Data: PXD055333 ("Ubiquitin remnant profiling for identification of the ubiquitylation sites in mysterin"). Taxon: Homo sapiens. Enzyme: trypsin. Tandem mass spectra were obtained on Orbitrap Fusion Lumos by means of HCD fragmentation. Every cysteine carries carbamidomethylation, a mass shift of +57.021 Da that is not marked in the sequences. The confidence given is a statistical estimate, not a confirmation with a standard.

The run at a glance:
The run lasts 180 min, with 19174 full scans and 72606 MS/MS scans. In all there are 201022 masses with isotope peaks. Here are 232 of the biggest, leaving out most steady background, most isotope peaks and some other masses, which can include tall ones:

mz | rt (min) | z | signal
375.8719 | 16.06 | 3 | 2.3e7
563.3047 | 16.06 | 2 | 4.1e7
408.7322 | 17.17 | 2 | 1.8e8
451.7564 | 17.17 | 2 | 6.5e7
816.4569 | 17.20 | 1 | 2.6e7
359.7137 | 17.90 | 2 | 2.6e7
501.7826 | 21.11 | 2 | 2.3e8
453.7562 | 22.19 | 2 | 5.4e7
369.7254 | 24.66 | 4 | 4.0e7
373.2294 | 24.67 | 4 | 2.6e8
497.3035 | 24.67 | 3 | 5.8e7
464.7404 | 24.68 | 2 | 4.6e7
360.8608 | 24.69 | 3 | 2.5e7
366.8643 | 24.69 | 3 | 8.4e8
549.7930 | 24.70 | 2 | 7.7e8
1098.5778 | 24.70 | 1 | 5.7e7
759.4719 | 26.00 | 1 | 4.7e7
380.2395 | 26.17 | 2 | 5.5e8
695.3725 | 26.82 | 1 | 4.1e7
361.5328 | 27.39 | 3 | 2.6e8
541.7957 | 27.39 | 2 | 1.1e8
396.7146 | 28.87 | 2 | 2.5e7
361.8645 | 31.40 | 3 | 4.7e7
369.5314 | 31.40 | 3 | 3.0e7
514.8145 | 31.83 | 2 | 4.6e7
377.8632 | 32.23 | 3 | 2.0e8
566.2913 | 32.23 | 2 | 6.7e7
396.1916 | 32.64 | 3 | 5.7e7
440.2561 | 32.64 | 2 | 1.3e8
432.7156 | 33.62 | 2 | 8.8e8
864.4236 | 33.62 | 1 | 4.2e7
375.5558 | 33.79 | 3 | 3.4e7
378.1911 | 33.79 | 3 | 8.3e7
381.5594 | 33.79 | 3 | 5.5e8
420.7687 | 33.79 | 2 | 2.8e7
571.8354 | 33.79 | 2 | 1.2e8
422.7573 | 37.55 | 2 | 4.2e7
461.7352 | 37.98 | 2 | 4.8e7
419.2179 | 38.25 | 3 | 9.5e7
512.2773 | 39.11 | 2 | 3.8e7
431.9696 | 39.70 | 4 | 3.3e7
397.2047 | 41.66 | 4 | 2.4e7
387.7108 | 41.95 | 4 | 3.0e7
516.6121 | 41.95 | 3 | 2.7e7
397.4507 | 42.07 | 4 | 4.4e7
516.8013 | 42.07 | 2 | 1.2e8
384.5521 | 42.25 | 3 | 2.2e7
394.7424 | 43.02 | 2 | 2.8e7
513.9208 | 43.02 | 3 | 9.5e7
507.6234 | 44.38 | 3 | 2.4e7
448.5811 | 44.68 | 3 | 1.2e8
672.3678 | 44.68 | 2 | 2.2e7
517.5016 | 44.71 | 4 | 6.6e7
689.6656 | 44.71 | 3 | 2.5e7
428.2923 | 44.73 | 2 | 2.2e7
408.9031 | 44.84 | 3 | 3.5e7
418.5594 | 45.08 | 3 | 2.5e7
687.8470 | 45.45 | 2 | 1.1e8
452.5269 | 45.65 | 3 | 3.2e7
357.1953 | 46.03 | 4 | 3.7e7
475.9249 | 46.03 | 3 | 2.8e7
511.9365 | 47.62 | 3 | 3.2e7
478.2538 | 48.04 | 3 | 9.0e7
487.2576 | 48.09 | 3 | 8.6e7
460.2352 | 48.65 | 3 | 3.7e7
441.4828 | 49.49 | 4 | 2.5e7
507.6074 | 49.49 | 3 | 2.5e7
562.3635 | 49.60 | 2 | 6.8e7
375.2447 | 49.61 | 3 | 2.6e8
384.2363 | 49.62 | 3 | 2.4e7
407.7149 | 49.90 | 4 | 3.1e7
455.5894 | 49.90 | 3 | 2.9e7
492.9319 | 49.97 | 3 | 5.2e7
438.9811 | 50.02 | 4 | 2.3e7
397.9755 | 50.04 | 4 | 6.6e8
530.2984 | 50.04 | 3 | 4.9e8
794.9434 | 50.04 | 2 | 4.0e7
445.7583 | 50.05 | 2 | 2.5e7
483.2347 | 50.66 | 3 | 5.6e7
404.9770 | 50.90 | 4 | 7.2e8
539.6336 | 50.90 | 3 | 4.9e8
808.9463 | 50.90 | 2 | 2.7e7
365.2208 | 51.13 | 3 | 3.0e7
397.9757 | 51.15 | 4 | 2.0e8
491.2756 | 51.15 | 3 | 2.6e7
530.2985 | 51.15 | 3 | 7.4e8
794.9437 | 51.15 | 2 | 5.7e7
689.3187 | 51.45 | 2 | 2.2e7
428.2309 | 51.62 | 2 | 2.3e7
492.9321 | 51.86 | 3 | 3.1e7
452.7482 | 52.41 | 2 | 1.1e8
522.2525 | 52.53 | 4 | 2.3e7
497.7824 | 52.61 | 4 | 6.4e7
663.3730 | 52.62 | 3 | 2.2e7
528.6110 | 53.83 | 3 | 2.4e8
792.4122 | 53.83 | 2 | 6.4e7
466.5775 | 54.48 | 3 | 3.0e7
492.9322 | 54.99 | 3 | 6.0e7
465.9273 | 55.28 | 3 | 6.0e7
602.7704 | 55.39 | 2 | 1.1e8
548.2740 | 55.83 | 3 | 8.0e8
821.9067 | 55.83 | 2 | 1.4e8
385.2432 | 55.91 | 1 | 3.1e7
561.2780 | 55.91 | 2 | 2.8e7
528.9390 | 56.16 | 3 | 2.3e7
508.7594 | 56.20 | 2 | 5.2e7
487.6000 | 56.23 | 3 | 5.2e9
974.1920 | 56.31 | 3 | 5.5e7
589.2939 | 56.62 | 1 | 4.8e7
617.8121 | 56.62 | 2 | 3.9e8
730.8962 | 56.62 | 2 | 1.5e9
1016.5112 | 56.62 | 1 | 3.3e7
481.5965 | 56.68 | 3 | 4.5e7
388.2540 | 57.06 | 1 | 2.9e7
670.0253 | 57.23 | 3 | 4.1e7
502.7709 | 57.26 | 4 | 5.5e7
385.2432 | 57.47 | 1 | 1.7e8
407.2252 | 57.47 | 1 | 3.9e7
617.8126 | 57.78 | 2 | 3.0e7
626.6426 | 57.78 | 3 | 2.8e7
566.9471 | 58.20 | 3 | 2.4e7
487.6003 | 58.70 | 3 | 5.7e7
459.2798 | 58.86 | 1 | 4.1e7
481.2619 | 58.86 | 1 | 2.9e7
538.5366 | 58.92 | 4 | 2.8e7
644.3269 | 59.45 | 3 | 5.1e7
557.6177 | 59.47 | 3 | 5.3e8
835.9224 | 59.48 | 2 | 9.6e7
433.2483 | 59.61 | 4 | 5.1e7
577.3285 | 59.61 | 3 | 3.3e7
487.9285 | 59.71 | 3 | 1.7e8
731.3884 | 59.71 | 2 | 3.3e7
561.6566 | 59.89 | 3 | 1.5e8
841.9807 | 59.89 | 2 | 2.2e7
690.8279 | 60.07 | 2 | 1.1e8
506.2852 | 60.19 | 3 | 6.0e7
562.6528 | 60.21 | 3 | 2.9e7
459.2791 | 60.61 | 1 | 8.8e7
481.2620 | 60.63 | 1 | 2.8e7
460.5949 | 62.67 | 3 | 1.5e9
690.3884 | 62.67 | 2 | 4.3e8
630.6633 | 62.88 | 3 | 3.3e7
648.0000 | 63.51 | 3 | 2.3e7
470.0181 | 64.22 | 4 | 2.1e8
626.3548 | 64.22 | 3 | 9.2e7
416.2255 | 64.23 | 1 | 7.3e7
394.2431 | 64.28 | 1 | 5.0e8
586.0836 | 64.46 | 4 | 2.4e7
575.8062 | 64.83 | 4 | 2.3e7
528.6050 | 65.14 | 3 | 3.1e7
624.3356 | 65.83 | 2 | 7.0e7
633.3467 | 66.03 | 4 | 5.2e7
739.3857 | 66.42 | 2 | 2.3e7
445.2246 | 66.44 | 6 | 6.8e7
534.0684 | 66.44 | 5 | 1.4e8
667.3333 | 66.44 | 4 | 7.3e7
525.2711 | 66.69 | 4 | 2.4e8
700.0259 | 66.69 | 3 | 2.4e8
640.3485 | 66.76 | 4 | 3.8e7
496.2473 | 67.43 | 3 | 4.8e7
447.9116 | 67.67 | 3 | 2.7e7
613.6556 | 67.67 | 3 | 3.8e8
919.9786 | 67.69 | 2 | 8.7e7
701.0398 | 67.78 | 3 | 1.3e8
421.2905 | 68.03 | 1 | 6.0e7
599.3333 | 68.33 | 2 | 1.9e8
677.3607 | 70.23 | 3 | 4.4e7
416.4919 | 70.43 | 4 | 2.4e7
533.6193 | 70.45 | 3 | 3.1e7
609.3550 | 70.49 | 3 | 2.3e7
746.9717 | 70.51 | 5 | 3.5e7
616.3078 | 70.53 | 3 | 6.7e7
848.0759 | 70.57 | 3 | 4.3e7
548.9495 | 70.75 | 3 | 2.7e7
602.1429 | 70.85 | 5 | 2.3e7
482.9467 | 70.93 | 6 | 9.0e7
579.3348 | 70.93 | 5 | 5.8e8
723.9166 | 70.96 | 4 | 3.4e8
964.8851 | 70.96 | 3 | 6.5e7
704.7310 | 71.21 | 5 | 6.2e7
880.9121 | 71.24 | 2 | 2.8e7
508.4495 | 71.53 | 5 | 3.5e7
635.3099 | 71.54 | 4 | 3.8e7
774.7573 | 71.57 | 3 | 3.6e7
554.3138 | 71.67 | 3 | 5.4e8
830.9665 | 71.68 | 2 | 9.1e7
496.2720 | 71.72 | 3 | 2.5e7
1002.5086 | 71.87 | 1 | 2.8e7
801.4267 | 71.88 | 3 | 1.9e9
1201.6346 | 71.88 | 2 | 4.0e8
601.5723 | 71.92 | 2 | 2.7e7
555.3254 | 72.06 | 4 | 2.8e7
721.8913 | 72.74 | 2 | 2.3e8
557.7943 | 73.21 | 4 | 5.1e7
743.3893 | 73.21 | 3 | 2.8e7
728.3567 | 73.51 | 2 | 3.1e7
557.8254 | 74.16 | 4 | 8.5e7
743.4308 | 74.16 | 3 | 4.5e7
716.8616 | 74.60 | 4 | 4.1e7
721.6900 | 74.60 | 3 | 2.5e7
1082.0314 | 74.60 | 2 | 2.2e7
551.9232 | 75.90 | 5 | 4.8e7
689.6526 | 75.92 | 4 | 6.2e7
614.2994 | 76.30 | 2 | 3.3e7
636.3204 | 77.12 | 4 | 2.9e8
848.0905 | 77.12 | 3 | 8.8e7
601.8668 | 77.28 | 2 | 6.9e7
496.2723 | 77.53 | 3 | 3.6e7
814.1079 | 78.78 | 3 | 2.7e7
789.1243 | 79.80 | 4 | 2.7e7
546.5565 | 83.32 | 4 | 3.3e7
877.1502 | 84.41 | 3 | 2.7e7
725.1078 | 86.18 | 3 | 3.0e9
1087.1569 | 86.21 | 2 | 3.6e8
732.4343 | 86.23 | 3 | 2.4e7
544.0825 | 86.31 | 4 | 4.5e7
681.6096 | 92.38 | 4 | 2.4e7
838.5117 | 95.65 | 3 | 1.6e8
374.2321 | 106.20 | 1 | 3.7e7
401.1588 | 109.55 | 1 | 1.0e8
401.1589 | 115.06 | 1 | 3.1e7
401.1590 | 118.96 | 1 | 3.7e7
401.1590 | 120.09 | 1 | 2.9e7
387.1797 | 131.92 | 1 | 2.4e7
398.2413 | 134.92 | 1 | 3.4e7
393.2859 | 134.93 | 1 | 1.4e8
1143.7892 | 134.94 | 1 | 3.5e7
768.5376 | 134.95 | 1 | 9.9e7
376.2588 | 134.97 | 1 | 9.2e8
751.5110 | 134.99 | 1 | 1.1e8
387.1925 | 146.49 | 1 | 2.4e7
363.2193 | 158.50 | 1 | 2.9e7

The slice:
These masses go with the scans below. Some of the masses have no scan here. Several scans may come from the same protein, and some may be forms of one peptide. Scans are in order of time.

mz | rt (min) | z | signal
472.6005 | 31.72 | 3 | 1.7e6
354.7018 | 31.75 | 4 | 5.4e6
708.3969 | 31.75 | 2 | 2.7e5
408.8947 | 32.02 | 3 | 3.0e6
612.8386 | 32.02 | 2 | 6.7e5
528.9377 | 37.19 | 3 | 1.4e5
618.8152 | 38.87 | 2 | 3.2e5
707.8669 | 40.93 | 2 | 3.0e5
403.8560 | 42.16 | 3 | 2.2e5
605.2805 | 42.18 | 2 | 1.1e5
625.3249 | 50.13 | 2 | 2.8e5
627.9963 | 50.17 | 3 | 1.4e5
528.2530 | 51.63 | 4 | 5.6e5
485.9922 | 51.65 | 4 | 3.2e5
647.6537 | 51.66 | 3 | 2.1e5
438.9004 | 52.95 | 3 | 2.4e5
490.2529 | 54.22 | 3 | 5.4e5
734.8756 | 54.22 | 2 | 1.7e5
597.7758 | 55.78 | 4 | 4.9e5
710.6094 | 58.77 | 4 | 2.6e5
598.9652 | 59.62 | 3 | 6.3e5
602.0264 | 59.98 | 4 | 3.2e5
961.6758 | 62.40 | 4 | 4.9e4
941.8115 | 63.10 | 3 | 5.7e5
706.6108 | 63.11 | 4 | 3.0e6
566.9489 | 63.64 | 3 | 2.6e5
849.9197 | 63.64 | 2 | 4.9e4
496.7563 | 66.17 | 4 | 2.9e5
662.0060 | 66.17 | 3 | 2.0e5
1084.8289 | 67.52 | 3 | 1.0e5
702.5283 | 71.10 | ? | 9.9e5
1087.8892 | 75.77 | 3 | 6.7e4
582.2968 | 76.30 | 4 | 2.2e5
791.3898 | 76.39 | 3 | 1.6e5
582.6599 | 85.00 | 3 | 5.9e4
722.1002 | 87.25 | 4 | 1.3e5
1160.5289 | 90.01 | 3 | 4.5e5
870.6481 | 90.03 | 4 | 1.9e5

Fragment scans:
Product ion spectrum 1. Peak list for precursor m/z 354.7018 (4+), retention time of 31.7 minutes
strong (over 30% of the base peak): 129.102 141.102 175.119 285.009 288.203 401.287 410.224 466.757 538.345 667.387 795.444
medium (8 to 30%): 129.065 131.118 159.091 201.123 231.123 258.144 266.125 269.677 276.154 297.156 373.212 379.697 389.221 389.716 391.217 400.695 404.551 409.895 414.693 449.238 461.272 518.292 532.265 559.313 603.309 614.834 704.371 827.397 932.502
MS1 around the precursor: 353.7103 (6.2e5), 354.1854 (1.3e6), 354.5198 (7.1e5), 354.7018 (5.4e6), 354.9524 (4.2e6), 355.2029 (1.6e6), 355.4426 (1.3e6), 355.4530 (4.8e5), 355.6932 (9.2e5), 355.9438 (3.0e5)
Shortlist:
#1 IQK[GG]HQEHILR 99%
Protein: Transcription intermediary factor 1-beta (TRIM28, Q13263)
Assigned peaks: y1 175.119, internal-HQ 266.125, y4(2+) 269.677, y2 288.203, y6-H2O(2+) 389.221, y6-NH3(2+) 389.716, y3 401.287, y7(2+) 466.757, y4 538.345, y5 667.387, y6 795.444, y7 932.502

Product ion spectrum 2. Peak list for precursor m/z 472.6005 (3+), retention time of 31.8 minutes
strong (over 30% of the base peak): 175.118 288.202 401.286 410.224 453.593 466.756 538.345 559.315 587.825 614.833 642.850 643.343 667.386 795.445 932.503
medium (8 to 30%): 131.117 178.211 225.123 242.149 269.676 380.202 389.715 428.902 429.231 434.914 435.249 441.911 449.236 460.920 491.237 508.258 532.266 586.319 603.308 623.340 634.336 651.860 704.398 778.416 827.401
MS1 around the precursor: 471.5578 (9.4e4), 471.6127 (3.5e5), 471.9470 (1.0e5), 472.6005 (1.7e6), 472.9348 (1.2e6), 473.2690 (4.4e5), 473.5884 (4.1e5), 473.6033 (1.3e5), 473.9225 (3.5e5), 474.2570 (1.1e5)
The same neutral mass as scan 1, in a different charge state and at about the same time. The peaks in common include that scan's y2, y3, y4, y4(2+), y5, y6, y7 and y7(2+).
Shortlist:
#1 IQK[GG]HQEHILR 99%
Protein: Transcription intermediary factor 1-beta (TRIM28, Q13263)
Assigned peaks: y1 175.118, b2-NH3 225.123, b2 242.149, y4(2+) 269.676, y2 288.202, internal-K[GG]H 380.202, y6-NH3(2+) 389.715, y3 401.286, y7(2+) 466.756, b7(2+) 508.258, y4 538.345, y8(2+) 587.825, y9-H2O(2+) 642.850, y9-NH3(2+) 643.343, y5 667.386, y6-NH3 778.416, y6 795.445, y7 932.503

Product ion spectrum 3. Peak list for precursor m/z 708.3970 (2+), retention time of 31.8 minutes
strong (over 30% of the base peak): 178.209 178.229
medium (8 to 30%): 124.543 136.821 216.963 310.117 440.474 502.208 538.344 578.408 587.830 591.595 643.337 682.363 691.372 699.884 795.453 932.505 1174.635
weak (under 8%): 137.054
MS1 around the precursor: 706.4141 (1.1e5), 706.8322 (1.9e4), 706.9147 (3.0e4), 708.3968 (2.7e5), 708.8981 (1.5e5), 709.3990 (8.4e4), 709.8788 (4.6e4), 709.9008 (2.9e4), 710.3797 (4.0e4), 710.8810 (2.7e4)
The same neutral mass as scan 2, in a different charge state and at about the same time. Recurring here: scan 2's y4, y6, y7 and y8(2+).
Shortlist:
#1 IQK[GG]HQEHILR 90%
Protein: Transcription intermediary factor 1-beta (TRIM28, Q13263)
Assigned peaks: y4 538.344, y8(2+) 587.830, y9-NH3(2+) 643.337, precursor-NH3(2+) 699.884, y6 795.453, y7 932.505, y8 1174.635

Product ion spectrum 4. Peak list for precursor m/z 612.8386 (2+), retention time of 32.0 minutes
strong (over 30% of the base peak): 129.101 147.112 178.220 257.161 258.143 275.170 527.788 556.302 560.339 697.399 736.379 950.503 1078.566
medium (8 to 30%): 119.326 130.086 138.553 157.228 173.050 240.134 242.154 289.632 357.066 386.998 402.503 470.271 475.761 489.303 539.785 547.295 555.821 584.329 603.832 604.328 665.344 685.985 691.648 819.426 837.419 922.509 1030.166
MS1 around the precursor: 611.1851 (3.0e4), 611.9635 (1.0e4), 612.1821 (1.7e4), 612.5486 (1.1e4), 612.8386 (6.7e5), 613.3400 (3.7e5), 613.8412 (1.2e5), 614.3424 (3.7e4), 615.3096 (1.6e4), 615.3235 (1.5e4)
Shortlist:
#1 LGDK[GG]HATLQK 99%
Protein: Transcription intermediary factor 1-beta (TRIM28, Q13263)
Assigned peaks: y1-H2O 129.101, y1-NH3 130.086, y1 147.112, y2-H2O 257.161, a3 258.143, y2 275.170, y7(2+) 470.271, b8(2+) 475.761, y4 489.303, y8(2+) 527.788, b9(2+) 539.785, y9-H2O(2+) 547.295, y9(2+) 556.302, y5 560.339, precursor-H2O(2+) 603.832, precursor-NH3(2+) 604.328, b5 665.344, y6 697.399, b6 736.379, b7 837.419, y7-NH3 922.509, b8 950.503, b9 1078.566

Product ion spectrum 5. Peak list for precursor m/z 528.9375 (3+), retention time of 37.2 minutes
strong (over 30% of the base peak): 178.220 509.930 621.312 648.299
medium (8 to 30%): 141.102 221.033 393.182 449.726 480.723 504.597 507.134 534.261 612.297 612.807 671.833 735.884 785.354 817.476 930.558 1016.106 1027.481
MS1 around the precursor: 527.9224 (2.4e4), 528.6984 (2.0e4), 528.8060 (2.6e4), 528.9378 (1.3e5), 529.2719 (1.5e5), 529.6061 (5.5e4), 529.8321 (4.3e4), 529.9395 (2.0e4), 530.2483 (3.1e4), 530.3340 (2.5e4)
Shortlist:
#1 K[GG]TTLEIHNTEER 99%
Protein: Tyrosine-protein phosphatase non-receptor type 9 (PTPN9, P43378)
Assigned peaks: y6(2+) 393.182, y7(2+) 449.726, y4 534.261, y10-H2O(2+) 612.297, y10-NH3(2+) 612.807, y10(2+) 621.312, y5 648.299, y11(2+) 671.833, y6 785.354, y8 1027.481

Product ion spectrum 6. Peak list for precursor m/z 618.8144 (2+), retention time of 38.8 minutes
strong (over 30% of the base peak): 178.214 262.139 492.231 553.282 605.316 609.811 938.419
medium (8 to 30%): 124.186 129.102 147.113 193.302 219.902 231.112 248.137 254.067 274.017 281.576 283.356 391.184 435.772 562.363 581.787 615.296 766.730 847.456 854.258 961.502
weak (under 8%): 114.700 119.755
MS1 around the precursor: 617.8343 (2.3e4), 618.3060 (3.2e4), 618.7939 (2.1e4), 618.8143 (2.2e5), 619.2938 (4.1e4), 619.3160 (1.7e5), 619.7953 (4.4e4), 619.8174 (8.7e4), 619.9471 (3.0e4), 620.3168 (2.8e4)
Shortlist:
#1 QFNK[GG]LTEDK 99%
Protein: Transcription intermediary factor 1-beta (TRIM28, Q13263)
Assigned peaks: y1-H2O 129.102, y1 147.113, a2 248.137, y2 262.139, y3 391.184, y4 492.231, y5 605.316, precursor-H2O(2+) 609.811, b4-NH3 615.296, y6 847.456, y7 961.502

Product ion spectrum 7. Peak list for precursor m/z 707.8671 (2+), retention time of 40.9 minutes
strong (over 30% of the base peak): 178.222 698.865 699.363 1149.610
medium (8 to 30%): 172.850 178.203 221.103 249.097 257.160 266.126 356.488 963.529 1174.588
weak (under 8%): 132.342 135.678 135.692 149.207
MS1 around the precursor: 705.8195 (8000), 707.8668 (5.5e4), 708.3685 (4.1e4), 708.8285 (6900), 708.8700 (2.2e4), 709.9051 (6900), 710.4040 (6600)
Shortlist:
#1 QHWTMTK[GG]IQK 55%
Protein: Transcription intermediary factor 1-beta (TRIM28, Q13263), if the peptide is right
Assigned peaks: b2-NH3 249.097, y2-H2O 257.160, b2 266.126, precursor-H2O(2+) 698.865, precursor-NH3(2+) 699.363, y7 963.529, y8 1149.610

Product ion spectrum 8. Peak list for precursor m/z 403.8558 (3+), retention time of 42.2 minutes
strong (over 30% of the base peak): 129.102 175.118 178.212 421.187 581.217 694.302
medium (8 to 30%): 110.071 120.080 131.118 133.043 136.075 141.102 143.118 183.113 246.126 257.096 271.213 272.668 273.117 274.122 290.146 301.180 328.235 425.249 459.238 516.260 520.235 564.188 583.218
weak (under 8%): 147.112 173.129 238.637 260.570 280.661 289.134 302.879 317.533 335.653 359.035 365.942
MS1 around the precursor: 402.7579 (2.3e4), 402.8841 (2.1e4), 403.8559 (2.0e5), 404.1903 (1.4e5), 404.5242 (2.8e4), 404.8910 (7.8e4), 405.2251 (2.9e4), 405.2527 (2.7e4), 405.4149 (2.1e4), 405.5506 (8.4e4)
Shortlist:
#1 LCK[GG]ICMDR 99%
Protein: E3 ubiquitin-protein ligase XIAP (XIAP, P98170) (or a close relative)
Assigned peaks: imm. C(cam) 133.043, y1 175.118, a2 246.126, y2-NH3 273.117, b2 274.122, y2 290.146, y3 421.187, b3 516.260, y4-NH3 564.188, y4 581.217, y5 694.302

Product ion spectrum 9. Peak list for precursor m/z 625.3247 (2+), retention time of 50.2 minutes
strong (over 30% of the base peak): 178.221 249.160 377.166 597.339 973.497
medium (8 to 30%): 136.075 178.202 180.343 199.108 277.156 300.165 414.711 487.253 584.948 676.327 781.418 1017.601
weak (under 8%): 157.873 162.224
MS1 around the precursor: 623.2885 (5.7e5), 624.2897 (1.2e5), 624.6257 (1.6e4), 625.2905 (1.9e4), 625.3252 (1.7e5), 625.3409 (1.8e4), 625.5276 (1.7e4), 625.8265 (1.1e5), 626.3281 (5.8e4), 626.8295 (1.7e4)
Shortlist:
#1 LYPTVGK[GG]PSSS 90%
Protein: Mitochondrial fission process protein 1 (MTFP1, Q9UDX5)
Assigned peaks: imm. Y 136.075, internal-PT 199.108, a2 249.160, b2 277.156, y4 377.166, y9(2+) 487.253, internal-PTVGK[GG] 597.339, y6 676.327, y9 973.497

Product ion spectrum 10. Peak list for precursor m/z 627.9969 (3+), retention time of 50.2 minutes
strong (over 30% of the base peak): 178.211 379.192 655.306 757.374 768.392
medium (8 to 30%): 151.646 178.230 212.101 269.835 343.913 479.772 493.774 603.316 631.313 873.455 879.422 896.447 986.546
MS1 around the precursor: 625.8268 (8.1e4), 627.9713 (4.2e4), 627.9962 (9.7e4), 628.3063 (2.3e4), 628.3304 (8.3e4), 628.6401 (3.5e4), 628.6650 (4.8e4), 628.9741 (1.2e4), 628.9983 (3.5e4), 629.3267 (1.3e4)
Shortlist:
#1 KIMEEK[GG]IQISGSNYK 90%
Protein: E3 ubiquitin-protein ligase XIAP (XIAP, P98170)
Assigned peaks: b7(2+) 493.774, a5 603.316, b5 631.313, y6 655.306, y7 768.392, b6 873.455, y8-NH3 879.422, y8 896.447, b7 986.546

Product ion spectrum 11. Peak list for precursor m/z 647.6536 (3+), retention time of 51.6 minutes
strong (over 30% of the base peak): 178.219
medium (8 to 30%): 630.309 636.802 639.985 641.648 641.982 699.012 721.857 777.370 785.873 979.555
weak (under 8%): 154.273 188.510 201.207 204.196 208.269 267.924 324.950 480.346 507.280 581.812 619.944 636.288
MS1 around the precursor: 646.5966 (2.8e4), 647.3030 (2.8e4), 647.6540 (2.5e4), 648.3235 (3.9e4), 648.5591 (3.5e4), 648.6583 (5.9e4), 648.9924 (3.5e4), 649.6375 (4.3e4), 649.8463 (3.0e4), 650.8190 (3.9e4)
Shortlist:
#1 QK[GG]QGIYEEYEDIRR 60%
Protein: Tyrosine-protein phosphatase non-receptor type 9 (PTPN9, P43378), if the peptide is right
Assigned peaks: y9(2+) 636.802, precursor-H2O(3+) 641.648, precursor-NH3(3+) 641.982, y11(2+) 721.857, y12-NH3(2+) 777.370, y12(2+) 785.873

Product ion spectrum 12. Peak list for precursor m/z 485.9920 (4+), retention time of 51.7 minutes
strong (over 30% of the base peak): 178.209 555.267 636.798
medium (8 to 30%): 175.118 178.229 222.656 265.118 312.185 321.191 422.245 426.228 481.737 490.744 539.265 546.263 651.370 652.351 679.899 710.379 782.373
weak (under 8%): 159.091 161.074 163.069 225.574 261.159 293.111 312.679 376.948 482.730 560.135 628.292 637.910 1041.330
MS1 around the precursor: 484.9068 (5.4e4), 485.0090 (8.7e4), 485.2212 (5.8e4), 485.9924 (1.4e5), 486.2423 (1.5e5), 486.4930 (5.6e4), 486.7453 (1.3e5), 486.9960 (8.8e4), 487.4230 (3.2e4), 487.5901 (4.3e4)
Shortlist:
#1 QK[GG]QGIYEEYEDIRR 90%
Protein: Tyrosine-protein phosphatase non-receptor type 9 (PTPN9, P43378)
Assigned peaks: y1 175.118, y3(2+) 222.656, internal-YE-CO 265.118, internal-YE 293.111, y6(2+) 426.228, precursor-NH3(4+) 481.737, y7(2+) 490.744, b4-NH3 539.265, y8-H2O(2+) 546.263, y8(2+) 555.267, y9-NH3(2+) 628.292, y9(2+) 636.798, b5-NH3 652.351

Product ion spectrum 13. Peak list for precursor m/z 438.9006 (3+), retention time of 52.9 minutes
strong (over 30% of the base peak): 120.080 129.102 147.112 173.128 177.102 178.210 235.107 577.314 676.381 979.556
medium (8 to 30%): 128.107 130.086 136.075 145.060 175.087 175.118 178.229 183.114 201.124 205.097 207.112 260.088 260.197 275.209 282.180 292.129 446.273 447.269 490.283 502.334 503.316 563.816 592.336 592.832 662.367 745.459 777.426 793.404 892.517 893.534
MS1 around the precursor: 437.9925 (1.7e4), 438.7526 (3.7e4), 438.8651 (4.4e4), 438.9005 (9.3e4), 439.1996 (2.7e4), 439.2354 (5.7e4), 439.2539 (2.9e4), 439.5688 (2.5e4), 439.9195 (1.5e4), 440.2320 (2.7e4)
Shortlist:
#1 MGFSFK[GG]DIKK 90%
#2 MGFSFKDIK[GG]K 5%
Protein: E3 ubiquitin-protein ligase XIAP (XIAP, P98170)
Assigned peaks for the leading candidate: imm. F 120.080, y1-H2O 129.102, y1-NH3 130.086, y1 147.112, y2 275.209, internal-GFS 292.129, y7(2+) 490.283, y4 503.316, y8(2+) 563.816, y9(2+) 592.336, y9(2+) iso1 592.832, y5 745.459, y6 892.517, y7 979.556

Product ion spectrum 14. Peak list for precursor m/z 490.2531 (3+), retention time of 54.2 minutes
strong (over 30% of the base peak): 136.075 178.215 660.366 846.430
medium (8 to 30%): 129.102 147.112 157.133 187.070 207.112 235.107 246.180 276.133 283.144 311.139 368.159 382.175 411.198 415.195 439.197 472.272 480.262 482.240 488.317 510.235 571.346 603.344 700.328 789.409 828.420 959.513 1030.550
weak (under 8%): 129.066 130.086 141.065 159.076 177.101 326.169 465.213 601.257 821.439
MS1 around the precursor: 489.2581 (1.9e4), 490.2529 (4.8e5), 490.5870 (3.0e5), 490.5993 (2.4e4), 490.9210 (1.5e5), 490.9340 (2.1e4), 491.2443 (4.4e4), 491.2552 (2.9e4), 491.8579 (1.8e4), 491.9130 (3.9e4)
Shortlist:
#1 AGFYALGEGDK[GG]VK 99%
Protein: E3 ubiquitin-protein ligase XIAP (XIAP, P98170)
Assigned peaks: b2 129.066, y1-H2O 129.102, y1-NH3 130.086, imm. Y 136.075, y1 147.112, internal-GE-CO 159.076, internal-GE 187.070, internal-YA-CO 207.112, internal-YA 235.107, y2 246.180, b3 276.133, internal-FY-CO 283.144, internal-FY 311.139, internal-GFY 368.159, internal-FYA 382.175, a4 411.198, internal-GDK[GG] 415.195, b4 439.197, y8(2+) 480.262, a5 482.240, y3 488.317, b5 510.235, y4 603.344, y5 660.366, y6 789.409, y7-H2O 828.420, y7 846.430, y8 959.513, y9 1030.550

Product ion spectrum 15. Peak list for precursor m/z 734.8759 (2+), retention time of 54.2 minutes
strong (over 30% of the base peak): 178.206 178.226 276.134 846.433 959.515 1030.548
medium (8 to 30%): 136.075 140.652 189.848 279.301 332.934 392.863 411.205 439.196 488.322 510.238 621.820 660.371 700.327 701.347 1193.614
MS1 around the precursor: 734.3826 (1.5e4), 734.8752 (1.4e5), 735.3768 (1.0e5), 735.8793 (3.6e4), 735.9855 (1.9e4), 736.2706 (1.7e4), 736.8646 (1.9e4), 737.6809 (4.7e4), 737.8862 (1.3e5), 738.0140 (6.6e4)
Same neutral mass as scan 14, at another charge and at about the same time. Shared peaks include scan 14's b3, b4, b5, y3, y5, y7, y8 and y9.
Shortlist:
#1 AGFYALGEGDK[GG]VK 95%
#2 AGFYALGEGDKVK[GG] 5%
Protein: E3 ubiquitin-protein ligase XIAP (XIAP, P98170)
Assigned peaks for the leading candidate: imm. Y 136.075, b3 276.134, a4 411.205, b4 439.196, y3 488.322, b5 510.238, y5 660.371, y7 846.433, y8 959.515, y9 1030.548, y10 1193.614

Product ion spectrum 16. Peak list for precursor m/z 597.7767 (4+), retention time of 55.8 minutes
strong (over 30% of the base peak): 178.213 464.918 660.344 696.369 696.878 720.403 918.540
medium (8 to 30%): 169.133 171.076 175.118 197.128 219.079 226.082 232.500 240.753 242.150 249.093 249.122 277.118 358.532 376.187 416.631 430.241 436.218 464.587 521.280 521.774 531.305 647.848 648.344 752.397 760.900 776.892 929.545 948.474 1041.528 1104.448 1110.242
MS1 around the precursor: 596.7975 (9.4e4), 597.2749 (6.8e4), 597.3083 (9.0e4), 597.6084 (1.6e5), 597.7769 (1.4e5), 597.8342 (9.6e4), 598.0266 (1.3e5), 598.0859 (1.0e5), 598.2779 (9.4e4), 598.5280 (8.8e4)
Shortlist:
#1 ENPVGTFHCSMSPGNLEK[GG]NR 60%
Protein: Tyrosine-protein phosphatase non-receptor type 9 (PTPN9, P43378), if the peptide is right
Assigned peaks: y1 175.118, b2-H2O 226.082, y8(2+) 521.280, y3 531.305, y4 660.344, y8 1041.528

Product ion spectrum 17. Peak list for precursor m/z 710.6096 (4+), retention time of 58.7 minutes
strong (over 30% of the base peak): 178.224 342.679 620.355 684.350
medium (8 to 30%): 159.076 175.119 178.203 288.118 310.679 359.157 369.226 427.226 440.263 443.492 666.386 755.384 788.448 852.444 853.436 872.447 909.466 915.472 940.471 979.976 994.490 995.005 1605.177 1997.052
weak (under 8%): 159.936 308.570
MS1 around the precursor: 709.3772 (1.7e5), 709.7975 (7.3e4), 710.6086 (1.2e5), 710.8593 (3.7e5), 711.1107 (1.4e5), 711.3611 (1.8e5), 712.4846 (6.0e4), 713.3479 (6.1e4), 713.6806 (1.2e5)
Shortlist:
#1 SAEAFGK[GG]IVAERPGTNSTGPAPM[Oxidation]APPR 90%
Protein: Transcription intermediary factor 1-beta (TRIM28, Q13263)
Assigned peaks: b2 159.076, y1 175.119, b3 288.118, y6-CH4SO(2+) 310.679, y6(2+) 342.679, b4 359.157, y3 369.226, y4 440.263, y6-CH4SO 620.355, y6 684.350, y7 755.384, y8 852.444, y9 909.466, b17(2+) 915.472, b19(2+) 994.490

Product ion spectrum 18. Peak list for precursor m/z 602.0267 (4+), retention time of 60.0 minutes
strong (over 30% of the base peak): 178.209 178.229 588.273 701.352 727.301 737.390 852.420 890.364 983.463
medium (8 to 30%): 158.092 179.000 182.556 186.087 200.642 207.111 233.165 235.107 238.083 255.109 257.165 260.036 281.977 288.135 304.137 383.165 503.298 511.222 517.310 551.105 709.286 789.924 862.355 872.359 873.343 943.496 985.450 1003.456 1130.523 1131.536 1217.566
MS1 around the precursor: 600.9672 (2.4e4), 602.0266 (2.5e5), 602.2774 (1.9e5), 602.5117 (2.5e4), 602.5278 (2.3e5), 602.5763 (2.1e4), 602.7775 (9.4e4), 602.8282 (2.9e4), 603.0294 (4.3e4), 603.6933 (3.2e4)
Shortlist:
#1 SGHTQTDYINASFMDGYK[GG]QK 99%
Protein: Tyrosine-protein phosphatase non-receptor type 9 (PTPN9, P43378)
Assigned peaks: internal-NA-CO 158.092, internal-NA 186.087, internal-SF-CO 207.111, internal-SF 235.107, b4 383.165, b5 511.222, y3 517.310, b7-H2O 709.286, b7 727.301, y5 737.390, y6 852.420, b8-H2O 872.359, b8-NH3 873.343, b8 890.364, y7 983.463, b9-H2O 985.450, b9 1003.456, y8 1130.523, y8 iso1 1131.536, y9 1217.566

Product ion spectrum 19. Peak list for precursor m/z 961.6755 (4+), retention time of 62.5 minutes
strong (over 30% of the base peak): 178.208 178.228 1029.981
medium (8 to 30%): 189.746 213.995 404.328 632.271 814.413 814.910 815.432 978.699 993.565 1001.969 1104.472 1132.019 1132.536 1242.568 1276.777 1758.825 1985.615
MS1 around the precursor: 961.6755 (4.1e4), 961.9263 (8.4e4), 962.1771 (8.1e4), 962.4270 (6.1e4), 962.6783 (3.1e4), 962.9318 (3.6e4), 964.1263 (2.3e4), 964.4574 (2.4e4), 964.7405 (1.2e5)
Shortlist:
#1 QGSGSSQPM[Oxidation]EVQEGYGFGSGDDPYSSAEPHVSGVK[GG]R 60%
Protein: Transcription intermediary factor 1-beta (TRIM28, Q13263), if the peptide is right
Assigned peaks: b7 632.271, y14(2+) 814.413, y14(2+) iso1 814.910, y8 993.565, y19(2+) 1029.981, b11 1104.472, y21(2+) 1132.019

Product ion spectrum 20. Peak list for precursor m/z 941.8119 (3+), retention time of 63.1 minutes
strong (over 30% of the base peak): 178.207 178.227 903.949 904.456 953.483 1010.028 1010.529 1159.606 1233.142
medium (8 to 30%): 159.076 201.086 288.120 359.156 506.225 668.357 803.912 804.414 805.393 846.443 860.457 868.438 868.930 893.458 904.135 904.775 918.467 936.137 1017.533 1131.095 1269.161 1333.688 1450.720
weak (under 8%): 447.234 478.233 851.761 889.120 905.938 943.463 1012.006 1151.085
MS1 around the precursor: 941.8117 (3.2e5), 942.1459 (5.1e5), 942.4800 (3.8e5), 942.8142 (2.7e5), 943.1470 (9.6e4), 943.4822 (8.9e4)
Relative to scan 17, this peptide measures about 16.00 Da lighter. Recurring here: that scan's b2, b3 and b4. Moved by the same mass: that scan's y6 to 668.357, y9 to 893.458.
Shortlist:
#1 SAEAFGK[GG]IVAERPGTNSTGPAPMAPPR 99%
Protein: Transcription intermediary factor 1-beta (TRIM28, Q13263)
Assigned peaks: b2 159.076, internal-AE 201.086, b3 288.120, b4 359.156, y9(2+) 447.234, a5 478.233, b5 506.225, y6 668.357, y16(2+) 803.912, y16(2+) iso1 804.414, b7 805.393, y17(2+) 868.438, y25(3+) 889.120, y9 893.458, y18(2+) 903.949, y18(2+) iso1 904.456, b8 918.467, precursor-NH3(3+) 936.137, y19(2+) 953.483, y20(2+) 1010.028, y20(2+) iso1 1010.529, b9 1017.533, y21(2+) 1131.095, y22-NH3(2+) 1151.085, y22(2+) 1159.606, y23(2+) 1233.142, y15 1450.720

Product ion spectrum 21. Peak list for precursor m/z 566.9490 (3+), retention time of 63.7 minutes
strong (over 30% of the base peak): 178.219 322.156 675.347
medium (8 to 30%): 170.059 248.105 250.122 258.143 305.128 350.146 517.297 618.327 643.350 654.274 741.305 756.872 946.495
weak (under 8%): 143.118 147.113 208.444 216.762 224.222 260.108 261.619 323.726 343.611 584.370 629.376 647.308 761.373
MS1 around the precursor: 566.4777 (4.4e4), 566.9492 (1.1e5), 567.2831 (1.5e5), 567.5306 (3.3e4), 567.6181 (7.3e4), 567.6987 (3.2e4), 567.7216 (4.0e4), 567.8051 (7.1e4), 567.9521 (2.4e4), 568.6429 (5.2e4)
Shortlist:
#1 WYPGCK[GG]YLLEQK 90%
Protein: E3 ubiquitin-protein ligase XIAP (XIAP, P98170)
Assigned peaks: y1 147.113, y2-NH3 258.143, a2 322.156, b2 350.146, y4 517.297, y10(2+) 675.347, y11(2+) 756.872

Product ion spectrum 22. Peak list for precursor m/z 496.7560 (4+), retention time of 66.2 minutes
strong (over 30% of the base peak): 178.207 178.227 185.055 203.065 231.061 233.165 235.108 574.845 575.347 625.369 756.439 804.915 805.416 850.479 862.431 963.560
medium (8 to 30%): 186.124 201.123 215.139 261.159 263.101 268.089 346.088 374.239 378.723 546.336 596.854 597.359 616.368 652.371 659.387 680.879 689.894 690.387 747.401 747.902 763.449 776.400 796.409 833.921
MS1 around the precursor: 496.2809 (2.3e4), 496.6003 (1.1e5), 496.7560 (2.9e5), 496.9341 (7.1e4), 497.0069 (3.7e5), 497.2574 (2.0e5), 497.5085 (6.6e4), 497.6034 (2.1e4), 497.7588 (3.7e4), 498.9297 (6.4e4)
Shortlist:
#1 LFDDDETGKISFK[GG]NLK 98%
Protein: Centrin-2 (CETN2, P41208) (or a close relative)
Assigned peaks: internal-GK 186.124, internal-IS 201.123, internal-DD-CO 203.065, internal-DD 231.061, a2 233.165, internal-SF 235.108, b2 261.159, internal-FD 263.101, internal-DDD 346.088, y3 374.239, y8(2+) 546.336, y9(2+) 574.845, y9(2+) iso1 575.347, y4 616.368, y10(2+) 625.369, y11-H2O(2+) 680.879, y11(2+) 689.894, y12(2+) 747.401, y12(2+) iso1 747.902, y5 763.449, y13-NH3(2+) 796.409, y13(2+) 804.915, y13(2+) iso1 805.416, y6 850.479, y14(2+) 862.431, y7 963.560

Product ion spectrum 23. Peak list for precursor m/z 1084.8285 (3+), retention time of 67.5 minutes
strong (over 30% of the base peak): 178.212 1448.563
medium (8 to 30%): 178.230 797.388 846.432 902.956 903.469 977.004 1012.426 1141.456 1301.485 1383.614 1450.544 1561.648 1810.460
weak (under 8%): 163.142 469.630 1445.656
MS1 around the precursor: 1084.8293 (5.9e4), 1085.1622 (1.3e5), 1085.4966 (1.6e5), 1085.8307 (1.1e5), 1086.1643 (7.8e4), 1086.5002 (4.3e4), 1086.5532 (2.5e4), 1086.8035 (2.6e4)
Shortlist:
#1 TVYCNVHK[GG]HEPLVLFCESCDTLTCR 60%
Protein: Transcription intermediary factor 1-beta (TRIM28, Q13263), if the peptide is right
Assigned peaks: b13(2+) 846.432, b14(2+) 902.956, y8 1012.426, y9 1141.456, y10 1301.485, y11 1448.563, y12 1561.648

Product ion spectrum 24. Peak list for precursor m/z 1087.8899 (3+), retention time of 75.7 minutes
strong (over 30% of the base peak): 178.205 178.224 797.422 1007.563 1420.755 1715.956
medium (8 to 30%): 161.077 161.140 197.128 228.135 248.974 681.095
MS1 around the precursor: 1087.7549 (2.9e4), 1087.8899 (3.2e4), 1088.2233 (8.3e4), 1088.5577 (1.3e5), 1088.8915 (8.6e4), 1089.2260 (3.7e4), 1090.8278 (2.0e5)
Shortlist:
#1 VQEQMANCPK[GG]FVPVVPTSQPIPSNIPNR 60%
Protein: E3 ubiquitin-protein ligase RNF166 (RNF166, Q96A37), if the peptide is right
Assigned peaks: internal-VP 197.128, b2 228.135, y7 797.422, y9 1007.563, y13 1420.755, y16 1715.956

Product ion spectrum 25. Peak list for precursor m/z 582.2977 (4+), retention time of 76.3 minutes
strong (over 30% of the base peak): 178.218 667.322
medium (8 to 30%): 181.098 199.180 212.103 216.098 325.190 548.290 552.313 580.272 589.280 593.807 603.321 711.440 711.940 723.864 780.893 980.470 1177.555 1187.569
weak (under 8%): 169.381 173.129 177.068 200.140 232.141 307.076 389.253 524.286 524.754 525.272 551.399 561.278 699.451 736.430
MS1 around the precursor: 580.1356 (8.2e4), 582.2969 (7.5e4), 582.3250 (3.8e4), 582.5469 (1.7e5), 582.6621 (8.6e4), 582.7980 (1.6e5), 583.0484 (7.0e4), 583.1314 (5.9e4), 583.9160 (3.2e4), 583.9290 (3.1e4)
Shortlist:
#1 FGFLTVTNLGVENMNHYK[GG]K 85%
#2 FGFLTVTNLGVENMNHYKK[GG] 5%
Protein: Tyrosine-protein phosphatase non-receptor type 9 (PTPN9, P43378)
Assigned peaks for the leading candidate: y2 389.253, y7(2+) 524.754, b5-H2O 548.290, y3 552.313, y8-H2O(2+) 580.272, y8(2+) 589.280, y10(2+) 667.322, y11(2+) 723.864, y12(2+) 780.893, y8 1177.555

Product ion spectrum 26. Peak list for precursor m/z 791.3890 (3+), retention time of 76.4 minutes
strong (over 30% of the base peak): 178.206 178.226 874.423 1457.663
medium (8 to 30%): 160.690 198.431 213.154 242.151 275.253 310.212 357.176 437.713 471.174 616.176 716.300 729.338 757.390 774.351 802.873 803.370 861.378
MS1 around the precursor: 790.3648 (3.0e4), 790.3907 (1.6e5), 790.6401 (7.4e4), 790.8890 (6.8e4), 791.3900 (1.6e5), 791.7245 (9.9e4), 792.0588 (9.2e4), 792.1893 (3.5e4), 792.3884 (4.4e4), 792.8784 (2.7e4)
Shortlist:
#1 LQDLAGGIFPEDEIPEK[GG]ACR 90%
Protein: Ribosomal RNA processing protein 1 homolog A (RRP1, P56182)
Assigned peaks: b2 242.151, b3 357.176, y6(2+) 437.713, internal-PEDE 471.174, y11(2+) 729.338, y12(2+) 802.873, y12(2+) iso1 803.370, y6 874.423, y11 1457.663

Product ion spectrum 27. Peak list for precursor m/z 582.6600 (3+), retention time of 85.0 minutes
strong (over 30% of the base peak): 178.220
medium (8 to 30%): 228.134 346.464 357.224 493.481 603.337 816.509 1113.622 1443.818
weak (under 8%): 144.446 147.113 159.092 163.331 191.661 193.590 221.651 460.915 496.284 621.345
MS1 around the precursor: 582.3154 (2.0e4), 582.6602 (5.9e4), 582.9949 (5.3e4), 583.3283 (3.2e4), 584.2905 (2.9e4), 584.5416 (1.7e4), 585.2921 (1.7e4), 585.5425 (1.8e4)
Shortlist:
#1 VQVDVK[GG]M[Oxidation]AILQIMK 80%
Protein: Transcription intermediary factor 1-beta (TRIM28, Q13263), if the peptide is right
Assigned peaks: y1 147.113, b2 228.134, y9(2+) 603.337, y7 816.509

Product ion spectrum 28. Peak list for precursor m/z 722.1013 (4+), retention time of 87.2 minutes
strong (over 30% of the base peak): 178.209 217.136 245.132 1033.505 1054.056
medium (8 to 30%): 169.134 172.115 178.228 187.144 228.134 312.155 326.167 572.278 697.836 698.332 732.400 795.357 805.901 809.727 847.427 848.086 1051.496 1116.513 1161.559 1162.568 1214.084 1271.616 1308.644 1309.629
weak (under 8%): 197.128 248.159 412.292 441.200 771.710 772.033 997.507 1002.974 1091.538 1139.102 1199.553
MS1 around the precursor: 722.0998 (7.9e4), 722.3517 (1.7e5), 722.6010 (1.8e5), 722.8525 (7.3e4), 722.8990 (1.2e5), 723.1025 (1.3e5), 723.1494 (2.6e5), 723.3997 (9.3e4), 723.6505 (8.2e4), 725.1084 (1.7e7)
Shortlist:
#1 MIVDPVEPHGEMK[GG]FQWDLNAWTK 99%
Protein: Transcription intermediary factor 1-beta (TRIM28, Q13263)
Assigned peaks: internal-PV-CO 169.134, internal-PV 197.128, a2 217.136, internal-LN 228.134, b2 245.132, y2 248.159, internal-VDP 312.155, internal-DPVE 441.200, y9-H2O(2+) 572.278, y6 732.400, y19(3+) 809.727, y7 847.427, y15(2+) 1002.974, y8 1033.505, y16(2+) 1051.496, y9 1161.559, y9 iso1 1162.568, y19(2+) 1214.084, y20(2+) 1271.616, y10 1308.644

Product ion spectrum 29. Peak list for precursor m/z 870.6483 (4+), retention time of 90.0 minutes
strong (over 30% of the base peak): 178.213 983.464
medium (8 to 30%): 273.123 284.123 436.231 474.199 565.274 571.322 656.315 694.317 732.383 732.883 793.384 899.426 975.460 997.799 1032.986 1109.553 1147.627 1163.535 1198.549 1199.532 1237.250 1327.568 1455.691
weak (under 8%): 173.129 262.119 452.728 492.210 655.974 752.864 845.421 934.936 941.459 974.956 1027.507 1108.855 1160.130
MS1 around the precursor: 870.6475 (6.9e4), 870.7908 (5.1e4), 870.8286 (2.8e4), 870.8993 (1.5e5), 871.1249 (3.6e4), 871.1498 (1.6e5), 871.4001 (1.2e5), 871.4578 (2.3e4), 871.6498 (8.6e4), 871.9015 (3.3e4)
Shortlist:
#1 [Acetyl]-TFNSFEGSK[GG]TCVPADINKEEEFVEEFNR 90%
Protein: E3 ubiquitin-protein ligase XIAP (XIAP, P98170)
Assigned peaks: internal-FN 262.119, b2-H2O 273.123, internal-PAD 284.123, y3 436.231, b4-H2O 474.199, b4 492.210, y4 565.274, y16(3+) 655.974, y16(3+) iso1 656.315, y5 694.317, y6 793.384, y14(2+) 899.426, y15(2+) 934.936, y16-NH3(2+) 974.956, y16-NH3(2+) iso1 975.460, y16(2+) 983.464, y17(2+) 1032.986, y19(2+) 1163.535, y9 1198.549, y10 1327.568, y11 1455.691

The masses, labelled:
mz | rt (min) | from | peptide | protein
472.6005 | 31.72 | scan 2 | IQK[GG]HQEHILR | TRIM28
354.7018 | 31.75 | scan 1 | IQK[GG]HQEHILR | TRIM28
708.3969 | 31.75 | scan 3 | IQK[GG]HQEHILR | TRIM28
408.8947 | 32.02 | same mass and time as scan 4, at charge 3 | LGDK[GG]HATLQK | TRIM28
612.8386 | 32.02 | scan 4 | LGDK[GG]HATLQK | TRIM28
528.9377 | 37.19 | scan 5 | K[GG]TTLEIHNTEER | PTPN9
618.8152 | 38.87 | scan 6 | QFNK[GG]LTEDK | TRIM28
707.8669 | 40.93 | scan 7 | QHWTMTK[GG]IQK (uncertain) | TRIM28, if the peptide is right
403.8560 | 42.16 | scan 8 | LCK[GG]ICMDR | XIAP (or a close relative)
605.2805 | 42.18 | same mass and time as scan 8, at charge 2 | LCK[GG]ICMDR | XIAP (or a close relative)
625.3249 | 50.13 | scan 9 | LYPTVGK[GG]PSSS | MTFP1
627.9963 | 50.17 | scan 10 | KIMEEK[GG]IQISGSNYK | XIAP
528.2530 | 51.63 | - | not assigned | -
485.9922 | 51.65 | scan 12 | QK[GG]QGIYEEYEDIRR | PTPN9
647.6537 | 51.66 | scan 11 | QK[GG]QGIYEEYEDIRR (uncertain) | PTPN9, if the peptide is right
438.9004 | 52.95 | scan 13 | MGFSFK[GG]DIKK (site uncertain) | XIAP
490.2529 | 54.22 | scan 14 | AGFYALGEGDK[GG]VK | XIAP
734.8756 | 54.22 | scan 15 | AGFYALGEGDK[GG]VK (site uncertain) | XIAP
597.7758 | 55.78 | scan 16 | ENPVGTFHCSMSPGNLEK[GG]NR (uncertain) | PTPN9, if the peptide is right
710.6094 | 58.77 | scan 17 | SAEAFGK[GG]IVAERPGTNSTGPAPM[Oxidation]APPR | TRIM28
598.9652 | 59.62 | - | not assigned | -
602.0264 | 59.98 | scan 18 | SGHTQTDYINASFMDGYK[GG]QK | PTPN9
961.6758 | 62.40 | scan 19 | QGSGSSQPM[Oxidation]EVQEGYGFGSGDDPYSSAEPHVSGVK[GG]R (uncertain) | TRIM28, if the peptide is right
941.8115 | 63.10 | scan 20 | SAEAFGK[GG]IVAERPGTNSTGPAPMAPPR | TRIM28
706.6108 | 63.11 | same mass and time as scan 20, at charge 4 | SAEAFGK[GG]IVAERPGTNSTGPAPMAPPR | TRIM28
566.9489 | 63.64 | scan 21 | WYPGCK[GG]YLLEQK | XIAP
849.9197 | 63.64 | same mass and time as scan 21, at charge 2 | WYPGCK[GG]YLLEQK | XIAP
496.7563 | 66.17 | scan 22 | LFDDDETGKISFK[GG]NLK | CETN2 (or a close relative)
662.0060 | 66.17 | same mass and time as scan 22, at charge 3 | LFDDDETGKISFK[GG]NLK | CETN2 (or a close relative)
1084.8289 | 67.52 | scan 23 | TVYCNVHK[GG]HEPLVLFCESCDTLTCR (uncertain) | TRIM28, if the peptide is right
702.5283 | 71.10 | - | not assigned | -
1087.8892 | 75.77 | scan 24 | VQEQMANCPK[GG]FVPVVPTSQPIPSNIPNR (uncertain) | RNF166, if the peptide is right
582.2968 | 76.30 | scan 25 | FGFLTVTNLGVENMNHYK[GG]K (site uncertain) | PTPN9
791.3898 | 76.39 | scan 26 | LQDLAGGIFPEDEIPEK[GG]ACR | RRP1
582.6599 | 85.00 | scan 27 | VQVDVK[GG]M[Oxidation]AILQIMK (uncertain) | TRIM28, if the peptide is right
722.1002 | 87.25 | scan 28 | MIVDPVEPHGEMK[GG]FQWDLNAWTK | TRIM28
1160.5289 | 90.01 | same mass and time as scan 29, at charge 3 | [Acetyl]-TFNSFEGSK[GG]TCVPADINKEEEFVEEFNR | XIAP
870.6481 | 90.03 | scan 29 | [Acetyl]-TFNSFEGSK[GG]TCVPADINKEEEFVEEFNR | XIAP

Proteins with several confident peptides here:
- Scans 1, 2, 3, 4, 6, 17, 20 and 28: 5 peptides of Transcription intermediary factor 1-beta (TRIM28, Q13263). These scans cover residues 263-272, 338-347, 378-427 and 771-779 of its 835 residues. Scans 7, 19, 23 and 27 may belong here too.
- Scans 5, 12, 18 and 25: 4 peptides of Tyrosine-protein phosphatase non-receptor type 9 (PTPN9, P43378). These scans cover residues 299-312, 350-369 and 426-455 of its 593 residues. Scans 11 and 16 may belong here too.
- Scans 8, 10, 13, 14, 15, 21 and 29: 6 peptides of E3 ubiquitin-protein ligase XIAP (XIAP, P98170). These scans cover residues 2-29, 287-299, 323-334, 382-405 and 449-456 of its 497 residues. 1 of the peptides could also come from a close relative.